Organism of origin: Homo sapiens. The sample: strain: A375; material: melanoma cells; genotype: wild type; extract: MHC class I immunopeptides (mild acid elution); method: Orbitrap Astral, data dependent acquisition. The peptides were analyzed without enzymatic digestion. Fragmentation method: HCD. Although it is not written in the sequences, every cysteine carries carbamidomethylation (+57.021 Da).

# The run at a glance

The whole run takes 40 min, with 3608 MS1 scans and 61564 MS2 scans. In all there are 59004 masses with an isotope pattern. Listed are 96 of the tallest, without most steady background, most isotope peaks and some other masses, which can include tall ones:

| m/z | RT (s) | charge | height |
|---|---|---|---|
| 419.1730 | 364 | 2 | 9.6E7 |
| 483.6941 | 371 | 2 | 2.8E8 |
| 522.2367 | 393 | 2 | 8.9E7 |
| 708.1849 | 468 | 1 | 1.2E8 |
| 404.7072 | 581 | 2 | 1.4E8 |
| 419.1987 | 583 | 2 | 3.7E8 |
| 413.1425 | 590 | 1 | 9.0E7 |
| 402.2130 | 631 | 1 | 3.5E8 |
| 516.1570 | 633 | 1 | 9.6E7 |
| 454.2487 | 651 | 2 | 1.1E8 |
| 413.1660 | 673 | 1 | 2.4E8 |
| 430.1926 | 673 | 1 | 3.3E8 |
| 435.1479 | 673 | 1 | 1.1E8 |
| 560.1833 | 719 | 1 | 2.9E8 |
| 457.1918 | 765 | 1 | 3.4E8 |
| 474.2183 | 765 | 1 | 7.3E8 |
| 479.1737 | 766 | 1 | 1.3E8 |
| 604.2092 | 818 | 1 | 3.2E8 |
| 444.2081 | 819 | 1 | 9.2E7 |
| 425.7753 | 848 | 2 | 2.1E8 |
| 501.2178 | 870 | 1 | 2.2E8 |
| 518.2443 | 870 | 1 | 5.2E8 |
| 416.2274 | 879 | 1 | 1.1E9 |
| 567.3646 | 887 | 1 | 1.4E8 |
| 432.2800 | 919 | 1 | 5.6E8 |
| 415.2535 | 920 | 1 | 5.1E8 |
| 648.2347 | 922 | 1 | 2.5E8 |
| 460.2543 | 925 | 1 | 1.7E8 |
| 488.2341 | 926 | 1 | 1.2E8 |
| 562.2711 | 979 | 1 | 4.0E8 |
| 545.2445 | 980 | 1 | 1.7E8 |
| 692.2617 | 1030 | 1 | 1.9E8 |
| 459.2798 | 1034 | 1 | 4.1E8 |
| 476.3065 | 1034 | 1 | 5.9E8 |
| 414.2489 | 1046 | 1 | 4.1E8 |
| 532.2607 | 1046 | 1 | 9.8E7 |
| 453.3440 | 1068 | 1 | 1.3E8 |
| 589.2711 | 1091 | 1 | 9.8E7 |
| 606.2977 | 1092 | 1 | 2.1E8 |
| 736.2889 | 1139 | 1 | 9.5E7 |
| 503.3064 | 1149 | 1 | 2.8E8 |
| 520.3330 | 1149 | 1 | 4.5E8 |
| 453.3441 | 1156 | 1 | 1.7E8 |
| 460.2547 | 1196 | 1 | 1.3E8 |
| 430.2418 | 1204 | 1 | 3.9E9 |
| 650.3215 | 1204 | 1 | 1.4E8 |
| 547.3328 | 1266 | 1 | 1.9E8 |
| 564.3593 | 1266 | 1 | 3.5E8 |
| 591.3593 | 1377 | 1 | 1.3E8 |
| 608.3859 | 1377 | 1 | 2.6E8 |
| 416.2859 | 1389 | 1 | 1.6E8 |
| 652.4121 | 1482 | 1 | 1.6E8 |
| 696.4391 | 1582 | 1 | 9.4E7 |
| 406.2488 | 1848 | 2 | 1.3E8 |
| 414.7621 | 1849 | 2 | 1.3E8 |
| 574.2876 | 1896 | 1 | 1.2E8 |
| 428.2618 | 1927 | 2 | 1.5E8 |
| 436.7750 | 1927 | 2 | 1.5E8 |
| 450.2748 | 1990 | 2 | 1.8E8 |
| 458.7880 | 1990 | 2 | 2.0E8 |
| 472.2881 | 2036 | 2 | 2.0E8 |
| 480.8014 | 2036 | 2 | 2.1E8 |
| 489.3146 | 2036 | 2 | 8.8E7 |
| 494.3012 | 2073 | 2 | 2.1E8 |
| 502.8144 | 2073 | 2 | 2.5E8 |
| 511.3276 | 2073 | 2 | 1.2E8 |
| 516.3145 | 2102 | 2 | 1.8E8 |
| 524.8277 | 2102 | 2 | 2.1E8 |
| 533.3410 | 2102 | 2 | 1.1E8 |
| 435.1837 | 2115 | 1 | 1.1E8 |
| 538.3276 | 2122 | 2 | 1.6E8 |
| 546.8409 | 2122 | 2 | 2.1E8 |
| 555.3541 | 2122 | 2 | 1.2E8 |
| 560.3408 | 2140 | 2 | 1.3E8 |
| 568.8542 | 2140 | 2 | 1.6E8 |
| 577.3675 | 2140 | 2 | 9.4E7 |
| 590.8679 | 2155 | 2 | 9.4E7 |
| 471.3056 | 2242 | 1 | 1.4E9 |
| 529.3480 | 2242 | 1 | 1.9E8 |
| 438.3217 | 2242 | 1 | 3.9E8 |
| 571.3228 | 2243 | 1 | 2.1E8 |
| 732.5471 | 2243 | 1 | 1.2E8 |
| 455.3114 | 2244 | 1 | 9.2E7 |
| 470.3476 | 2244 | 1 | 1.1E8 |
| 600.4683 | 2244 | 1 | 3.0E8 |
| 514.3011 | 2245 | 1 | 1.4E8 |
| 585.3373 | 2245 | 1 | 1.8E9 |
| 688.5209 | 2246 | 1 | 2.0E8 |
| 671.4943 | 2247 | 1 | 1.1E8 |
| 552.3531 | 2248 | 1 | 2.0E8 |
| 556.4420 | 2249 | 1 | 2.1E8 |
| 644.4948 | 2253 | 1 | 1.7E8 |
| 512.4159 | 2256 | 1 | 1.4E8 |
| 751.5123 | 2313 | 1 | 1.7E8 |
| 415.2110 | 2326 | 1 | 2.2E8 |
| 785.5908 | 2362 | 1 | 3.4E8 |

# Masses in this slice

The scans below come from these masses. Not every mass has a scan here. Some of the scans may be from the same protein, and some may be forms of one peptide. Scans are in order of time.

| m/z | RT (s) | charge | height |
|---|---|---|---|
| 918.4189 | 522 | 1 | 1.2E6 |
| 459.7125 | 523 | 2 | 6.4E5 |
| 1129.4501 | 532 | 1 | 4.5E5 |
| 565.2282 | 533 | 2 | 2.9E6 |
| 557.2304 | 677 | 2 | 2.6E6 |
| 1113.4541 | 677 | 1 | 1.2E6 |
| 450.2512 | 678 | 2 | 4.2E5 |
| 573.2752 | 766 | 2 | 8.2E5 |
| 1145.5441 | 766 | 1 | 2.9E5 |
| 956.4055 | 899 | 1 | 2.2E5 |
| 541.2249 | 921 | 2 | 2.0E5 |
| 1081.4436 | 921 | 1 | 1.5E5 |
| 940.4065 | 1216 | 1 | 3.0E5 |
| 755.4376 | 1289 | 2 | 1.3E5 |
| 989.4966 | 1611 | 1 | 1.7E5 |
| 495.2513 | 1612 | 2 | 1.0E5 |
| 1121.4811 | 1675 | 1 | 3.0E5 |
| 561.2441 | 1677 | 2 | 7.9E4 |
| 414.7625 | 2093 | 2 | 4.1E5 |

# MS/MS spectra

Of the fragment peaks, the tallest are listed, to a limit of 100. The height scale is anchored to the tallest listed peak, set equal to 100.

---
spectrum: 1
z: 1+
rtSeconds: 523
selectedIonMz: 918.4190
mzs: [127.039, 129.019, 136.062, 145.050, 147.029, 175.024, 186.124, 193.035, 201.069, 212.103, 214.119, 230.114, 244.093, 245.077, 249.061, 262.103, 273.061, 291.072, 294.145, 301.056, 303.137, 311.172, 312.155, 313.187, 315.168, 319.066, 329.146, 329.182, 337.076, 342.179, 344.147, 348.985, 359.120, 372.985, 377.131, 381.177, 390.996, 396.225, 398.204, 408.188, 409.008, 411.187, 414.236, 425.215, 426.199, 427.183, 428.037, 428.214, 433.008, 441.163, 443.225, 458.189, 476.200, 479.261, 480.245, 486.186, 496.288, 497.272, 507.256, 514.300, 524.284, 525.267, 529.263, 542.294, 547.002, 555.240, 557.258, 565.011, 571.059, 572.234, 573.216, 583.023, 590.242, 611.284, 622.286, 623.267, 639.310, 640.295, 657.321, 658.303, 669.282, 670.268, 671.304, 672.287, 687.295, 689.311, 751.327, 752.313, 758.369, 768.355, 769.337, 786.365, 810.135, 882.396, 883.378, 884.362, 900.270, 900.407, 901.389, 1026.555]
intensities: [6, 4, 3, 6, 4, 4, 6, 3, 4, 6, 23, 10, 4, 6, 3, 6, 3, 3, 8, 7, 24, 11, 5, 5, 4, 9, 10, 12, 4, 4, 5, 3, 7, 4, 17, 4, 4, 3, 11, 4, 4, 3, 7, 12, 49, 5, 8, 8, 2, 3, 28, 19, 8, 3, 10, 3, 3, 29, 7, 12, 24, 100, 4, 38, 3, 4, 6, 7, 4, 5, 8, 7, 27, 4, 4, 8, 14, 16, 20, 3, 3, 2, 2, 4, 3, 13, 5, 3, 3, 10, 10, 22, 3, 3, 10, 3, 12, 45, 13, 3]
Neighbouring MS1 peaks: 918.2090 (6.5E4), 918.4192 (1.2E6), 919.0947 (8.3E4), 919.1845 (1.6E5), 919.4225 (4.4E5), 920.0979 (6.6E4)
Fragment matches:
ion	m/z
y2 +EN	262.103
y3 +D	377.131
y4 +V	476.200
y5 +N	590.242
y6 +V	689.311
b2 +QT	230.114
b3 +V	329.182
b4 +N	443.225
b5 +V	542.294
b6 +D	657.321
b7 +E	786.365
y2-18	244.093
y3-18	359.120
y4-18	458.189
y5-18	572.234
y5-17	573.216
y6-18	671.304
y6-17	672.287
b4-18	425.215
b4-17	426.199
b5-18	524.284
b5-17	525.267
b6-18	639.310
b6-17	640.295
b7-18	768.355
b7-17	769.337
a5	514.300
a7	758.369
precursor-18	900.407
precursor-17	901.389
internal VN-28	186.124
internal VN	214.119
internal DE	245.077
internal VNV	313.187
internal TVN	315.168
internal NVD	329.146
internal VDE	344.147
internal TVNV	414.236
internal VNVD	428.214
Top candidate: QTVNVDEN
Chance of being right: 0.99
Also possible: nothing close

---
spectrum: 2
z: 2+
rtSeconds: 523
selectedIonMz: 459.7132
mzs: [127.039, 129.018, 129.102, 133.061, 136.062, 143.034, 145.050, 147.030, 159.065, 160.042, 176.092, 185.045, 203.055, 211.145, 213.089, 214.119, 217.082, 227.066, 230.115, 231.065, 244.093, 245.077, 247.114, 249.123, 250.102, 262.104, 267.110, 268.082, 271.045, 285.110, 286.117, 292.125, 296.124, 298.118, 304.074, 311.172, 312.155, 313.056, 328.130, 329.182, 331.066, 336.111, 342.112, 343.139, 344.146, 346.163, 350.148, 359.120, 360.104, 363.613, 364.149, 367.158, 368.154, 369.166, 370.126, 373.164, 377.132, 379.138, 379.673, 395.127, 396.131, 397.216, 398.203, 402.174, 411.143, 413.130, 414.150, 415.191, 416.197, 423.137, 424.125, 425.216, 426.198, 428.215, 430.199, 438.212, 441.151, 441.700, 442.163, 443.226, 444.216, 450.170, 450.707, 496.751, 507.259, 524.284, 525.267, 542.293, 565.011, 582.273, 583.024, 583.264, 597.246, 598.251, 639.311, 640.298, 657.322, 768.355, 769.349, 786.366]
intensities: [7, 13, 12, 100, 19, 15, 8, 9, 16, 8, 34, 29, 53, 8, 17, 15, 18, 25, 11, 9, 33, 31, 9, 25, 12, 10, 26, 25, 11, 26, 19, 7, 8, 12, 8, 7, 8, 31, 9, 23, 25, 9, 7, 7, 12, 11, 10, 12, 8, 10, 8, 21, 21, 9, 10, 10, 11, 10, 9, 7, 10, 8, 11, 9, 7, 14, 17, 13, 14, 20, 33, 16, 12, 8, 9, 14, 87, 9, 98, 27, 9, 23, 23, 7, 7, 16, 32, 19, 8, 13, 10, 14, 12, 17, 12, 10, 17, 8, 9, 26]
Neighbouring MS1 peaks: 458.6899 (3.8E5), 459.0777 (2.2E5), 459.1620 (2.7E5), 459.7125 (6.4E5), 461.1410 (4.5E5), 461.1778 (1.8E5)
The same neutral mass as scan 1, at another charge and at about the same time. The peaks in common include that scan's b2, b3, b4, b5, b6, b7, y2 and y3.
Fragment matches:
ion	m/z
y1 +N	133.061
y2 +E	262.104
y3 +D	377.132
b2 +QT	230.115
b3 +V	329.182
b4 +N	443.226
b5 +V	542.293
b6 +D	657.322
b7 +E	786.366
y2-18	244.093
y2-17	245.077
y3-18	359.120
y3-17	360.104
b2-17	213.089
b3-18	311.172
b3-17	312.155
b4-18	425.216
b4-17	426.198
b5-18	524.284
b5-17	525.267
b6-18	639.311
b6-17	640.298
b7-18	768.355
precursor-18^2	450.707
internal VDE	344.146
internal VNVD	428.215
Top candidate: QTVNVDEN
Chance of being right: 0.99
Also possible: nothing close

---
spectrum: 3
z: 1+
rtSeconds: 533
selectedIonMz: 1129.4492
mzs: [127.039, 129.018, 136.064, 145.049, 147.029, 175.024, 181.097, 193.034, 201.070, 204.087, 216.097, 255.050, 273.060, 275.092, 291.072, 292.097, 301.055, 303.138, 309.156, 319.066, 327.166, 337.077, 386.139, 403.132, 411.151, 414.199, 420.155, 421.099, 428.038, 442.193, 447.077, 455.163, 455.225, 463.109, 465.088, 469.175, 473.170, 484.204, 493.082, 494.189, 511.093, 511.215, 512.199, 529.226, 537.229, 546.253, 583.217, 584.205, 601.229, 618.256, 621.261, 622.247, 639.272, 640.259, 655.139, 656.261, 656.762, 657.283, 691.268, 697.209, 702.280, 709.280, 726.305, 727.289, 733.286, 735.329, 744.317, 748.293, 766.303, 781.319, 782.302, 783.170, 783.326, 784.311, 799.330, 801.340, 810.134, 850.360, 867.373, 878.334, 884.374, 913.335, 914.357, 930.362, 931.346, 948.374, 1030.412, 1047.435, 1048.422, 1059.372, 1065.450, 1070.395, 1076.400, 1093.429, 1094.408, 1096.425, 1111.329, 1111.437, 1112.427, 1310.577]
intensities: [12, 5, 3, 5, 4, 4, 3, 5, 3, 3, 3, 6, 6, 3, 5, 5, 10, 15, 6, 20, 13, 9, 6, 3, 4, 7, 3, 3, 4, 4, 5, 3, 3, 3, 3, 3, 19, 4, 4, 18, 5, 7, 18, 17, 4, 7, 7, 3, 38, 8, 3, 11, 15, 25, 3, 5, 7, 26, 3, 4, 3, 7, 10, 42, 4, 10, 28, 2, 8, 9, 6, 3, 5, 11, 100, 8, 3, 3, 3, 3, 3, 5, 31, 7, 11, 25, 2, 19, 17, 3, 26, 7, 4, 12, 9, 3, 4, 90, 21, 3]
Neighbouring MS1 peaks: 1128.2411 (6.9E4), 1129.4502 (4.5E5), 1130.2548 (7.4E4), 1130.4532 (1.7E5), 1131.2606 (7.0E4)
Fragment matches:
ion	m/z
y3 +GM(+15.99)Y	386.139
y4 +S	473.170
y5 +Q	601.229
y6 +T	702.280
y7 +P	799.330
y8 +D	914.357
b2 +QS	216.097
b5 +DPT	529.226
b6 +Q	657.283
b7 +S	744.317
b8 +G	801.340
b9 +M(+15.99)	948.374
y4-18	455.163
y5-64	537.229
y5-18	583.217
y5-17	584.205
y7-64	735.329
y7-18	781.319
y7-17	782.302
y8-64	850.360
b5-18	511.215
b5-17	512.199
b6-18	639.272
b6-17	640.259
b7-18	726.305
b7-17	727.289
b8-18	783.326
b8-17	784.311
b9-64	884.374
b9-18	930.362
b9-17	931.346
precursor-64	1065.450
precursor-18	1111.437
precursor-17	1112.427
internal SGM(+15.99)	292.097
internal PTQ-18	309.156
internal PTQ	327.166
internal PTQS	414.199
internal QSGM(+15.99)	420.155
internal DPTQ	442.193
internal PTQSGM(+15.99)	618.256
Top candidate: QSDPTQSGM(+15.99)Y
Chance of being right: 0.99
Also possible: nothing close

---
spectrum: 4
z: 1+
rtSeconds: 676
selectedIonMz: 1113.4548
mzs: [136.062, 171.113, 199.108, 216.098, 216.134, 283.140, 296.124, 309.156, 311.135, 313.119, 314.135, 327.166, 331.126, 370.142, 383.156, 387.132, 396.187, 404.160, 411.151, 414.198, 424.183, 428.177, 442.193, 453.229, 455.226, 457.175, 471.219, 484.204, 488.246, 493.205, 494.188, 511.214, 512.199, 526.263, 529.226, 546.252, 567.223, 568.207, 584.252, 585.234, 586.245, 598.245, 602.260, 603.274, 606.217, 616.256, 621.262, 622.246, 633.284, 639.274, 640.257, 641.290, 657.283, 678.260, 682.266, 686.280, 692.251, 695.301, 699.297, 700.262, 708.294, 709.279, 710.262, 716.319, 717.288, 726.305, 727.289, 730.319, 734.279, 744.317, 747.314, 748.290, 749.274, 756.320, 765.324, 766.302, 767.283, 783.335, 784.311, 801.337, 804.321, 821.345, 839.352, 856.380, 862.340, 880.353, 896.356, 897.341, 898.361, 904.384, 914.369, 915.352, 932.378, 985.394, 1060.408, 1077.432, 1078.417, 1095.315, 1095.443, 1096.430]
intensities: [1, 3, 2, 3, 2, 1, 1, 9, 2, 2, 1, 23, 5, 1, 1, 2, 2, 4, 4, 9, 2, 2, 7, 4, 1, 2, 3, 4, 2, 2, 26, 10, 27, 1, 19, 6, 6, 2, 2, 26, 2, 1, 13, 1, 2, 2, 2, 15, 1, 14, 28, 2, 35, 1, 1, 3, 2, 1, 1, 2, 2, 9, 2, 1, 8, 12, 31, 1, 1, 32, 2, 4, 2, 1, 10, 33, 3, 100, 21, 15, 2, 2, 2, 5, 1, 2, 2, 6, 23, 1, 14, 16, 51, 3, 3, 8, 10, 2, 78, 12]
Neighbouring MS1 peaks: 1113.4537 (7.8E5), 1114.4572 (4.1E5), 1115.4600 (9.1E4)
Relative to scan 3, the neutral mass is about 15.99 Da lighter. Recurring here: that scan's b2, b5, b6, b7 and b8. Moved by the same mass: that scan's b9 to 932.378, y3 to 370.142, y4 to 457.175, y5 to 585.234, y6 to 686.280.
Fragment matches:
ion	m/z
y2 +MY	313.119
y3 +G	370.142
y4 +S	457.175
y5 +Q	585.234
y6 +T	686.280
y7 +P	783.335
y8 +D	898.361
y9 +S	985.394
b2 +QS	216.098
b3 +D	331.126
b4 +P	428.177
b5 +T	529.226
b6 +Q	657.283
b7 +S	744.317
b8 +G	801.337
b9 +M	932.378
y5-18	567.223
y5-17	568.207
y7-18	765.324
y7-17	766.302
y8-18	880.353
b5-18	511.214
b5-17	512.199
b6-18	639.274
b6-17	640.257
b7-18	726.305
b7-17	727.289
b8-17	784.311
b9-18	914.369
b9-17	915.352
a7	716.319
a9	904.384
precursor-18	1095.443
precursor-17	1096.430
internal PT-28	171.113
internal PT	199.108
internal DPT-18	296.124
internal PTQ-18	309.156
internal DPT	314.135
internal PTQ	327.166
internal QSGM	404.160
internal PTQS	414.198
internal DPTQ	442.193
internal PTQSG	471.219
internal PTQSGM	602.260
Top candidate: QSDPTQSGMY
Chance of being right: 0.99
Also possible: nothing close

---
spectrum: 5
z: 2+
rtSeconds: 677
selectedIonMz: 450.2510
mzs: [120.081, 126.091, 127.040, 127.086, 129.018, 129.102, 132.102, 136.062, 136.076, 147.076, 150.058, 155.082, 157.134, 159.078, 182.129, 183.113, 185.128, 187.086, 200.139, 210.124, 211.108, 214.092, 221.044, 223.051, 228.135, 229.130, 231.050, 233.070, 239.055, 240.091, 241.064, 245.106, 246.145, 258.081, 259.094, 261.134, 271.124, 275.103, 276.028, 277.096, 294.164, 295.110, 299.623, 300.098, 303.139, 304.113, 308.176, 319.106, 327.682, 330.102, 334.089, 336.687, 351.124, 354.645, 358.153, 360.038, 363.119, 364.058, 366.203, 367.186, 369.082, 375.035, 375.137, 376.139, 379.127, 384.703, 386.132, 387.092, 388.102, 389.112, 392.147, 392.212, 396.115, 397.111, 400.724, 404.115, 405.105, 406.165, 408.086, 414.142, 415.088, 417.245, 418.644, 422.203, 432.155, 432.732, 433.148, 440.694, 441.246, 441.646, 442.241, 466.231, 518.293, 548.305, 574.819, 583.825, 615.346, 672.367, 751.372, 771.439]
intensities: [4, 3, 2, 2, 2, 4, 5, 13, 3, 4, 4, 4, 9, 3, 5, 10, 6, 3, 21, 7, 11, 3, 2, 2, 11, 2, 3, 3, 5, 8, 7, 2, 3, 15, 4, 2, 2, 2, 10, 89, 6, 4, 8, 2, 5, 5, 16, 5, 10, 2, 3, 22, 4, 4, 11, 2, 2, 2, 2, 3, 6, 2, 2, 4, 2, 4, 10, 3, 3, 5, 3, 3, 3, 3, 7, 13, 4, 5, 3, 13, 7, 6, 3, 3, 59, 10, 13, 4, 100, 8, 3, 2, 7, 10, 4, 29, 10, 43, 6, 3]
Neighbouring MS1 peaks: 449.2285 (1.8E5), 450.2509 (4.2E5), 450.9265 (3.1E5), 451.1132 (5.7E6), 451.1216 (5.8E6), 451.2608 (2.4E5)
Fragment matches:
ion	m/z
y1 +L	132.102
y3 +RE	417.245
y4 +T	518.293
y5 +P	615.346
y5^2	308.176
y6 +G	672.367
y6^2	336.687
y7 +V	771.439
b2 +QV	228.135
b7^2	384.703
y6-18^2	327.682
b2-18	210.124
b2-17	211.108
b5-17	466.231
b7-17	751.372
a2	200.139
precursor-18^2	441.246
Top candidate: QVGPTREL
Chance of being right: 0.99
Also possible: nothing close

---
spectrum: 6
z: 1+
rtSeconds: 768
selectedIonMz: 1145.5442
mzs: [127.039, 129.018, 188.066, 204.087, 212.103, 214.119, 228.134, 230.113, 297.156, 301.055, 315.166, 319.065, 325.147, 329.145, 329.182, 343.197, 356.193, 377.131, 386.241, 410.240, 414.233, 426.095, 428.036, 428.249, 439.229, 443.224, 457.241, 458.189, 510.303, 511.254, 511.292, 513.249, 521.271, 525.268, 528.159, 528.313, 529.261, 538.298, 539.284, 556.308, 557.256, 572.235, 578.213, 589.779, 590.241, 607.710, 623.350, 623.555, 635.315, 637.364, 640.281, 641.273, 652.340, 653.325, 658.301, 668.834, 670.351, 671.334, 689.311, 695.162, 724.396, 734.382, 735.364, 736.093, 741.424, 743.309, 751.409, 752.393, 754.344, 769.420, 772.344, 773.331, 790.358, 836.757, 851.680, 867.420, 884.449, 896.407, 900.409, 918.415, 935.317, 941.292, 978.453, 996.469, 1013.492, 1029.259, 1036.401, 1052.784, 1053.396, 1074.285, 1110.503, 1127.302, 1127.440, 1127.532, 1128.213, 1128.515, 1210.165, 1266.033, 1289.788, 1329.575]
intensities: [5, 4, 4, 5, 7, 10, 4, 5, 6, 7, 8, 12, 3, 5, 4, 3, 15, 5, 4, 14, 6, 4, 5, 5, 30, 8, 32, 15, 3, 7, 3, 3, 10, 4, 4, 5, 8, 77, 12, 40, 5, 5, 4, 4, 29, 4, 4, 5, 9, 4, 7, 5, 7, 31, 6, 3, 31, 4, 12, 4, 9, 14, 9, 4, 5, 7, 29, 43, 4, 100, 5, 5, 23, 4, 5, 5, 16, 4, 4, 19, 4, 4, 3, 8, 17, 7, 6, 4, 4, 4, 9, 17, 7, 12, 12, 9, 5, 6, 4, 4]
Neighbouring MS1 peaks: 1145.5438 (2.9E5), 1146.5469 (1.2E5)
Against scan 2, the neutral mass is about 227.13 Da heavier. Shared peaks include that scan's y3. Shifted by that mass: scan 2's b2 to 457.241 (b4 here), b3 to 556.308 (b5 here), b4 to 670.351 (b6 here), b5 to 769.420 (b7 here), b6 to 884.449 (b8 here).
Fragment matches:
ion	m/z
y3 +DEN	377.131
y5 +NV	590.241
y6 +V	689.311
y7 +T	790.358
y8 +Q	918.415
b2 +NL	228.134
b3 +Q	356.193
b4 +T	457.241
b5 +V	556.308
b6 +N	670.351
b7 +V	769.420
b8 +D	884.449
b9 +E	1013.492
y4-18	458.189
y5-18	572.235
y7-18	772.344
y7-17	773.331
y8-18	900.409
b5-18	538.298
b5-17	539.284
b6-18	652.340
b6-17	653.325
b7-18	751.409
b7-17	752.393
b8-17	867.420
b9-17	996.469
a5	528.313
a7	741.424
precursor-18	1127.532
precursor-17	1128.515
internal QT-18	212.103
internal VN	214.119
internal QT	230.113
internal TVN-18	297.156
internal TVN	315.166
internal NVD	329.145
internal QTV	329.182
internal LQT	343.197
internal TVNV	414.233
internal QTVN	443.224
Top candidate: NLQTVNVDEN
Chance of being right: 0.99
Also possible: nothing close

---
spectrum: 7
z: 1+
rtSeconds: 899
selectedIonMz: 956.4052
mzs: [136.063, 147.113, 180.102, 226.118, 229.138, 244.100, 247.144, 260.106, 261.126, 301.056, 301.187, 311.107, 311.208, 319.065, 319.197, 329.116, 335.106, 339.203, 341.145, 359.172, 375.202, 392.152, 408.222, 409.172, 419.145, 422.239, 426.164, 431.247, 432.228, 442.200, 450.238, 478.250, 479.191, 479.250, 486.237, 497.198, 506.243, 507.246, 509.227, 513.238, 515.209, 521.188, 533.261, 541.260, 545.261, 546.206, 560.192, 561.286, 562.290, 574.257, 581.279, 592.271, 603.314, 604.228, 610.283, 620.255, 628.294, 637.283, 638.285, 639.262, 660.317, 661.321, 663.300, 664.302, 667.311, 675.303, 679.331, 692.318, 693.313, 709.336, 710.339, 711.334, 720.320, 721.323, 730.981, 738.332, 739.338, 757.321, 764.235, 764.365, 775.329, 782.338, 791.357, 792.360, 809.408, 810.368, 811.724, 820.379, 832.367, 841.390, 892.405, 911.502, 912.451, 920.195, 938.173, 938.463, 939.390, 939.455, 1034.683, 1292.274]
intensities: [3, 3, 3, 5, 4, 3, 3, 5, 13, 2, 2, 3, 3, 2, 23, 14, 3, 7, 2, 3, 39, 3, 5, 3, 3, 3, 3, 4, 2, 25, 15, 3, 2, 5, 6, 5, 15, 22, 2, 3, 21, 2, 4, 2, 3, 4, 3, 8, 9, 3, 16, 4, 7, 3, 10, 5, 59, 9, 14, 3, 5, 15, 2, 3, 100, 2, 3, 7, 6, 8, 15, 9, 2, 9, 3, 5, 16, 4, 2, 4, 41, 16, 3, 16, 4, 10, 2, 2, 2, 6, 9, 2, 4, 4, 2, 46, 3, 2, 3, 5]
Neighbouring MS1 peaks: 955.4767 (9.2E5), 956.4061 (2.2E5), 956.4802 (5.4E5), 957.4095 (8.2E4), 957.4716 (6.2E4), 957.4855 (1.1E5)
Fragment matches:
ion	m/z
y2 +M(+15.99)Y	329.116
y3 +L	442.200
y4 +A	513.238
y6 +PG	667.311
y7 +D	782.338
b6	515.209
b7 +L	628.294
b8 +M(+15.99)	775.329
y2-18	311.107
y6-64	603.314
b5-18	426.164
b6-18	497.198
b7-18	610.283
b8-64	711.334
b8-18	757.321
precursor-64	892.405
internal PGA	226.118
internal PGAL	339.203
internal DPGA	341.145
internal PGALM(+15.99)	486.237
Top candidate: SSDPGALM(+15.99)Y
Chance of being right: 0.99
Also possible: nothing close
Probably mixed in: FVQMMTAK [z=1] - y1 147.113, b2 247.144, y3 319.197, b3 375.202, y4 450.238, b4 506.243, y5 581.279, b5 637.283, y6 709.336, b6 738.332

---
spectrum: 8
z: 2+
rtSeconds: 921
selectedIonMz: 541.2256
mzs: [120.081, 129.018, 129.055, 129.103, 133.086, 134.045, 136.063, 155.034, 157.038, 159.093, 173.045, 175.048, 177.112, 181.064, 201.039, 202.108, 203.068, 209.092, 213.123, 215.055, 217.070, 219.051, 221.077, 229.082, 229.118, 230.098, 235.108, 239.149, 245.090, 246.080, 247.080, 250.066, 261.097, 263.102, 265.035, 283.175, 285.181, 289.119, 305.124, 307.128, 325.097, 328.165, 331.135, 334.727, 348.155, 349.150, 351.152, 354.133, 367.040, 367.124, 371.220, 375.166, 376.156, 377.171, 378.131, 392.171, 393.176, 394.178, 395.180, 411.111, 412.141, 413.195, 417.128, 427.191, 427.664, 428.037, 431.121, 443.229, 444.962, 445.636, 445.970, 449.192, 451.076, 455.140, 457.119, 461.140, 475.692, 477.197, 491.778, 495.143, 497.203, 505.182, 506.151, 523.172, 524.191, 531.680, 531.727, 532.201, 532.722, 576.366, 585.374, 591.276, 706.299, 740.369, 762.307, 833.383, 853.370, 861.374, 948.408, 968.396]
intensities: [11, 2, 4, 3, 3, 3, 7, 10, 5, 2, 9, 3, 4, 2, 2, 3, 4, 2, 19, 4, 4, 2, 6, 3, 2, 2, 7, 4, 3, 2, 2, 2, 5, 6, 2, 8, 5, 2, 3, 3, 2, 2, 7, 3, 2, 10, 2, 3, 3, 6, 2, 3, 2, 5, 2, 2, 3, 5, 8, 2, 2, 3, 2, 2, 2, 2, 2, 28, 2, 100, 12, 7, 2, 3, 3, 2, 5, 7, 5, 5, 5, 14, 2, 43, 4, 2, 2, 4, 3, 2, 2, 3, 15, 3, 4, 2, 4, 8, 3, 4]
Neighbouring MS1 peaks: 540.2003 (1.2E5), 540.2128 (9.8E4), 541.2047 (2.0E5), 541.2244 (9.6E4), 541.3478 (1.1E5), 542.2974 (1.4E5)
Fragment matches:
ion	m/z
y1 +D	134.045
y2 +S	221.077
y5 +DRV	591.276
y6 +D	706.299
y7 +F	853.370
y7^2	427.191
y8 +D	968.396
b2 +(+42.01)-AD	229.082
b6	762.307
b7 +V	861.374
b8 +S	948.408
y2-18	203.068
y8-18^2	475.692
a3	348.155
a7	833.383
Imm-F	120.081
Top candidate: (+42.01)-ADFDDRVSD
Chance of being right: 0.90
Also possible: nothing close

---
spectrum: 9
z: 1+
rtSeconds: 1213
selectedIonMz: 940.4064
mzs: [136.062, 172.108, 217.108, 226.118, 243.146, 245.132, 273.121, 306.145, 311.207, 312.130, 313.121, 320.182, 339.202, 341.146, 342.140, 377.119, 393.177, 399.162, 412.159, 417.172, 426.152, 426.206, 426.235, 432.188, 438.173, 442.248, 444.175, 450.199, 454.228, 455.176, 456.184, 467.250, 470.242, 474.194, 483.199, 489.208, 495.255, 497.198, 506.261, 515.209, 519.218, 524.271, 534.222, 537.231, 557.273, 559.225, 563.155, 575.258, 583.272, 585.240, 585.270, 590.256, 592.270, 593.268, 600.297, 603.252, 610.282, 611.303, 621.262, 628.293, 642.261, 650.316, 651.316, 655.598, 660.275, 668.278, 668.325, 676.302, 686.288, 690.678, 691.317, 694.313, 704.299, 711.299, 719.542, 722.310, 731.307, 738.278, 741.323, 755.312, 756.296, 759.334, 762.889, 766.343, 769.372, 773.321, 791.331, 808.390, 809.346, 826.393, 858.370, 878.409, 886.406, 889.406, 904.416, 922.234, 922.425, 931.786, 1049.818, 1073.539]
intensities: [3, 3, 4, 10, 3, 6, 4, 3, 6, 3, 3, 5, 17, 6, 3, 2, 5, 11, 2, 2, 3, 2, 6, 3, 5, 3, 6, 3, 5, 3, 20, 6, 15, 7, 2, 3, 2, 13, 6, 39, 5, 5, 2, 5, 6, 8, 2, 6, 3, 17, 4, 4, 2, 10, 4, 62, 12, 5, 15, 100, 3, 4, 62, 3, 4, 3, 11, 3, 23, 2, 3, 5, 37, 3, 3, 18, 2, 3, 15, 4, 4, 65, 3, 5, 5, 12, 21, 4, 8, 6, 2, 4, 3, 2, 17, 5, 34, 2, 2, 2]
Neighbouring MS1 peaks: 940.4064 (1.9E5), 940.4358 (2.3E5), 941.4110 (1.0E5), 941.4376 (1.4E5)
Against scan 7, the neutral mass is about 16.00 Da lighter. The peaks in common include that scan's b6 and b7. Moved by the same mass: that scan's b8 to 759.334, y2 to 313.121, y3 to 426.206, y6 to 651.316, y7 to 766.343.
Fragment matches:
ion	m/z
y2 +MY	313.121
y3 +L	426.206
y6 +PGA	651.316
y7 +D	766.343
b5	444.175
b6 +A	515.209
b7 +L	628.293
b8 +M	759.334
b6-18	497.198
b7-18	610.282
b8-18	741.323
a7	600.297
internal PGA	226.118
internal PGAL	339.202
internal DPGA	341.146
internal PGALM	470.242
Top candidate: SSDPGALMY
Chance of being right: 0.99
Also possible: nothing close
Probably mixed in: GGGTGSGFTSL [z=1] - b4 273.121, y3 320.182, b6 417.172, y4 467.250, b7 474.194, y5 524.271, y6 611.303, b8 621.262, y7 668.325, b9 722.310, y8 769.372, b10 809.346, y9 826.393

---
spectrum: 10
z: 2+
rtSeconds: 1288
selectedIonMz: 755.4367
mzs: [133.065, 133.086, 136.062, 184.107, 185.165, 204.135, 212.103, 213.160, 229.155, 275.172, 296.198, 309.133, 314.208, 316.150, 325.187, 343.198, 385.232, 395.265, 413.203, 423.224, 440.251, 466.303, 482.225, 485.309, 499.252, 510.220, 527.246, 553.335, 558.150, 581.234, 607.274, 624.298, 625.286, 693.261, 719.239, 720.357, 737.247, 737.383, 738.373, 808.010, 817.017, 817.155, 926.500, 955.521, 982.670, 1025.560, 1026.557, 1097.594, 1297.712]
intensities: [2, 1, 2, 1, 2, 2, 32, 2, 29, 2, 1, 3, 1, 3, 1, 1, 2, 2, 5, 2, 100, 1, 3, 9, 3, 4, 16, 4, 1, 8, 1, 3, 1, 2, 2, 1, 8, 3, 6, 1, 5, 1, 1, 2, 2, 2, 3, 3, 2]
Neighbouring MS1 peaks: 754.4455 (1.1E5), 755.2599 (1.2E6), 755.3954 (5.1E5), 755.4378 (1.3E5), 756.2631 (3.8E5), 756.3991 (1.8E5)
Fragment matches:
ion	m/z
y2 +KG	204.135
y3 +A	275.172
y5 +PL	485.309
y9	955.521
y10 +A	1026.557
y11 +A	1097.594
y13 +TV	1297.712
b2 +VL	213.160
b3 +T	314.208
b9	926.500
b10 +V	1025.560
b3-18	296.198
b4-18	395.265
b5-18	466.303
a2	185.165
Top candidate: VLTVAAENQVPLAKG
Chance of being right: 0.90
Also possible: nothing close

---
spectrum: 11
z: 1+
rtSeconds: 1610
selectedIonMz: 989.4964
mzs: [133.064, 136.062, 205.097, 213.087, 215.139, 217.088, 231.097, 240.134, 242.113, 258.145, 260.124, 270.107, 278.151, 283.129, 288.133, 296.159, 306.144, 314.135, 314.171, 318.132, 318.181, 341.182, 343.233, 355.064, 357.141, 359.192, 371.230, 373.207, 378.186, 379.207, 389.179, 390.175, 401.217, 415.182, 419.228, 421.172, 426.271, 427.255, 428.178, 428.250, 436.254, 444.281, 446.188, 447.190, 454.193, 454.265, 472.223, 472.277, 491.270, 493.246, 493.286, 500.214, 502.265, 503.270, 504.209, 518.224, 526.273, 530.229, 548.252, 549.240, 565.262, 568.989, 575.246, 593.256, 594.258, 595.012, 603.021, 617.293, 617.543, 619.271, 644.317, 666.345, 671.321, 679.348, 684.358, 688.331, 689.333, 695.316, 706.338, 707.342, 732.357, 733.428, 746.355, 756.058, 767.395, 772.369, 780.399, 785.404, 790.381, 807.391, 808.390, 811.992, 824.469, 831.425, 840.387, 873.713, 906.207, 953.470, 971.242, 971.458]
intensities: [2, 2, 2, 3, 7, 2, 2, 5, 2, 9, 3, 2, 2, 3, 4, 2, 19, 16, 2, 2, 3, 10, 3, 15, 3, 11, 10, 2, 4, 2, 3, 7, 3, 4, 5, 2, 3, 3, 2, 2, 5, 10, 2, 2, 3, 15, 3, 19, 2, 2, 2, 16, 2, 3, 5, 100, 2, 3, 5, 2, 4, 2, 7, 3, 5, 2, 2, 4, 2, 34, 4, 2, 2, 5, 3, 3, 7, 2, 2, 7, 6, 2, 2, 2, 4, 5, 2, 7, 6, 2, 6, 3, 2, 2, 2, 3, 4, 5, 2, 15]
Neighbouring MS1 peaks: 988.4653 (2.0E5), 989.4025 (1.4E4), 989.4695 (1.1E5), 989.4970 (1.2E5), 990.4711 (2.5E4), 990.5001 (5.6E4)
Fragment matches:
ion	m/z
y1 +W	205.097
y2 +T	306.144
y3 +D	421.172
y4 +P	518.224
y5 +T	619.271
y6 +I	732.357
y7 +V	831.425
b3 +GTV	258.145
b4 +I	371.230
b5 +T	472.277
b7 +PD	684.358
b8 +T	785.404
y2-18	288.133
y4-18	500.214
b5-18	454.265
b7-18	666.345
b8-18	767.395
a4	343.233
a5	444.281
internal PD	213.087
internal IT	215.139
internal TPD	314.135
internal TPDT	415.182
Top candidate: GTVITPDTW
Chance of being right: 0.99
Also possible: nothing close
Probably mixed in: ASETGFLTY [z=1] - y2 283.129, b5 446.188, b6 593.256, b7 706.338, b8 807.391

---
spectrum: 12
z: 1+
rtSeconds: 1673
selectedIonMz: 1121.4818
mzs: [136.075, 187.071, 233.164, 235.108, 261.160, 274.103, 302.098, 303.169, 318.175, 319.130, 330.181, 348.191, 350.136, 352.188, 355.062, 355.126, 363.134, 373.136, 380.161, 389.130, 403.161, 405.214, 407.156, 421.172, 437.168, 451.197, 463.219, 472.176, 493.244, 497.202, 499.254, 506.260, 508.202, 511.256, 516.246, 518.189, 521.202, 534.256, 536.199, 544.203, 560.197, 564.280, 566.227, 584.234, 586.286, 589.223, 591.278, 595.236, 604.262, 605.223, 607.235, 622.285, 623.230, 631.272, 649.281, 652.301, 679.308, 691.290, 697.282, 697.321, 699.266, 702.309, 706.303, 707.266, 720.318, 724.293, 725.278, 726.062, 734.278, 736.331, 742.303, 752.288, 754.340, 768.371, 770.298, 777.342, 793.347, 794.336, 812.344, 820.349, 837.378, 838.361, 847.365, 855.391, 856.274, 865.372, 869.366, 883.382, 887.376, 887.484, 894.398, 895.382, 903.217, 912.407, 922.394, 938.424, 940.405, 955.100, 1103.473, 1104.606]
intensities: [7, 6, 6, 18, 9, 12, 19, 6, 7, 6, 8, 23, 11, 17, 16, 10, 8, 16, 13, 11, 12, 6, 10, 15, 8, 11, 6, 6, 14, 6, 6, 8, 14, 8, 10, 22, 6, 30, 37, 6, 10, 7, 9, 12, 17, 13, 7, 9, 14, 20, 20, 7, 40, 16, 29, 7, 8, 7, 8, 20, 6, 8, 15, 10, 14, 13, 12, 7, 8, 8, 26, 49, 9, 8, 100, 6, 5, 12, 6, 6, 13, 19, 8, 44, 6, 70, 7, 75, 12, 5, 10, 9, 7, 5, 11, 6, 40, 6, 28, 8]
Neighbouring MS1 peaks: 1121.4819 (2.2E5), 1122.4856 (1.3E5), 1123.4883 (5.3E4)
Fragment matches:
ion	m/z
y3 +LGY	352.188
y4 +F	499.254
y5 +S	586.286
y8 +DGE	887.376
b2 +YA	235.108
b3 +D	350.136
b4 +G	407.156
b5 +E	536.199
b6 +S	623.230
b7 +F	770.298
b8 +L	883.382
b9 +G	940.405
y6-18	697.321
y7-18	754.340
y8-18	869.366
b5-18	518.189
b6-18	605.223
b7-18	752.288
b8-18	865.372
b9-18	922.394
a5	508.202
a6	595.236
a7	742.303
a8	855.391
a9	912.407
precursor-18	1103.473
internal AD	187.071
internal FL-28	233.164
internal FL	261.160
internal GES	274.103
internal DGE	302.098
internal SFL-18	330.181
internal SFL	348.191
internal ADGE	373.136
internal DGES	389.130
internal SFLG	405.214
internal GESF	421.172
Imm-Y	136.075
Top candidate: YADGESFLGY
Chance of being right: 0.99
Also possible: nothing close

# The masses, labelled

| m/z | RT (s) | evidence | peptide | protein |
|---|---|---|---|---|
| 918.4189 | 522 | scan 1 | QTVNVDEN | RPL31 |
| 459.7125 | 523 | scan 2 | QTVNVDEN | RPL31 |
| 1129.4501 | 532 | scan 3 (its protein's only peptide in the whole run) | QSDPTQSGM(+15.99)Y | HBP1 (rests on one peptide) |
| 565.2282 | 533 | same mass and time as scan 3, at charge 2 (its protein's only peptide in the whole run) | QSDPTQSGM(+15.99)Y | HBP1 (rests on one peptide) |
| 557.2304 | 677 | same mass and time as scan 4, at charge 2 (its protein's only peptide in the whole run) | QSDPTQSGMY | HBP1 (rests on one peptide) |
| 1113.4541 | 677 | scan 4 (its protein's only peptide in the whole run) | QSDPTQSGMY | HBP1 (rests on one peptide) |
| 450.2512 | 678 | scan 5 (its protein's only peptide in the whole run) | QVGPTREL | EIF2B4 (rests on one peptide) |
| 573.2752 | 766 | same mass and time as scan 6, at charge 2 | NLQTVNVDEN | RPL31 |
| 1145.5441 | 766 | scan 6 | NLQTVNVDEN | RPL31 |
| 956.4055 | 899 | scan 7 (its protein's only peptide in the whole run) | SSDPGALM(+15.99)Y | MMP8 (rests on one peptide) |
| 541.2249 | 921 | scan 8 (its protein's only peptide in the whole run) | (+42.01)-ADFDDRVSD | CAPZA1 (rests on one peptide) |
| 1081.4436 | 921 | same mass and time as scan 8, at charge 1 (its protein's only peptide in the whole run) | (+42.01)-ADFDDRVSD | CAPZA1 (rests on one peptide) |
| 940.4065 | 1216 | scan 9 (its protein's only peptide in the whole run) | SSDPGALMY | MMP8 (rests on one peptide) |
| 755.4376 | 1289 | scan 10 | VLTVAAENQVPLAKG | CDH2 |
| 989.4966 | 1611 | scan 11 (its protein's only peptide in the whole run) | GTVITPDTW | CRIPT (rests on one peptide) |
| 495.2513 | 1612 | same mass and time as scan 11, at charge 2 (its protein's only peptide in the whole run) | GTVITPDTW | CRIPT (rests on one peptide) |
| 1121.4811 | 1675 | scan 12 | YADGESFLGY | PSMB4 |
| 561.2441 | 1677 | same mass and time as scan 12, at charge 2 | YADGESFLGY | PSMB4 |
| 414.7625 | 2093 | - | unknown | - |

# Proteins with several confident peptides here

- Scans 1, 2 and 6: 2 peptides of Large ribosomal subunit protein eL31 (RPL31, P62899). These scans cover residues 116-125 of its 125 residues.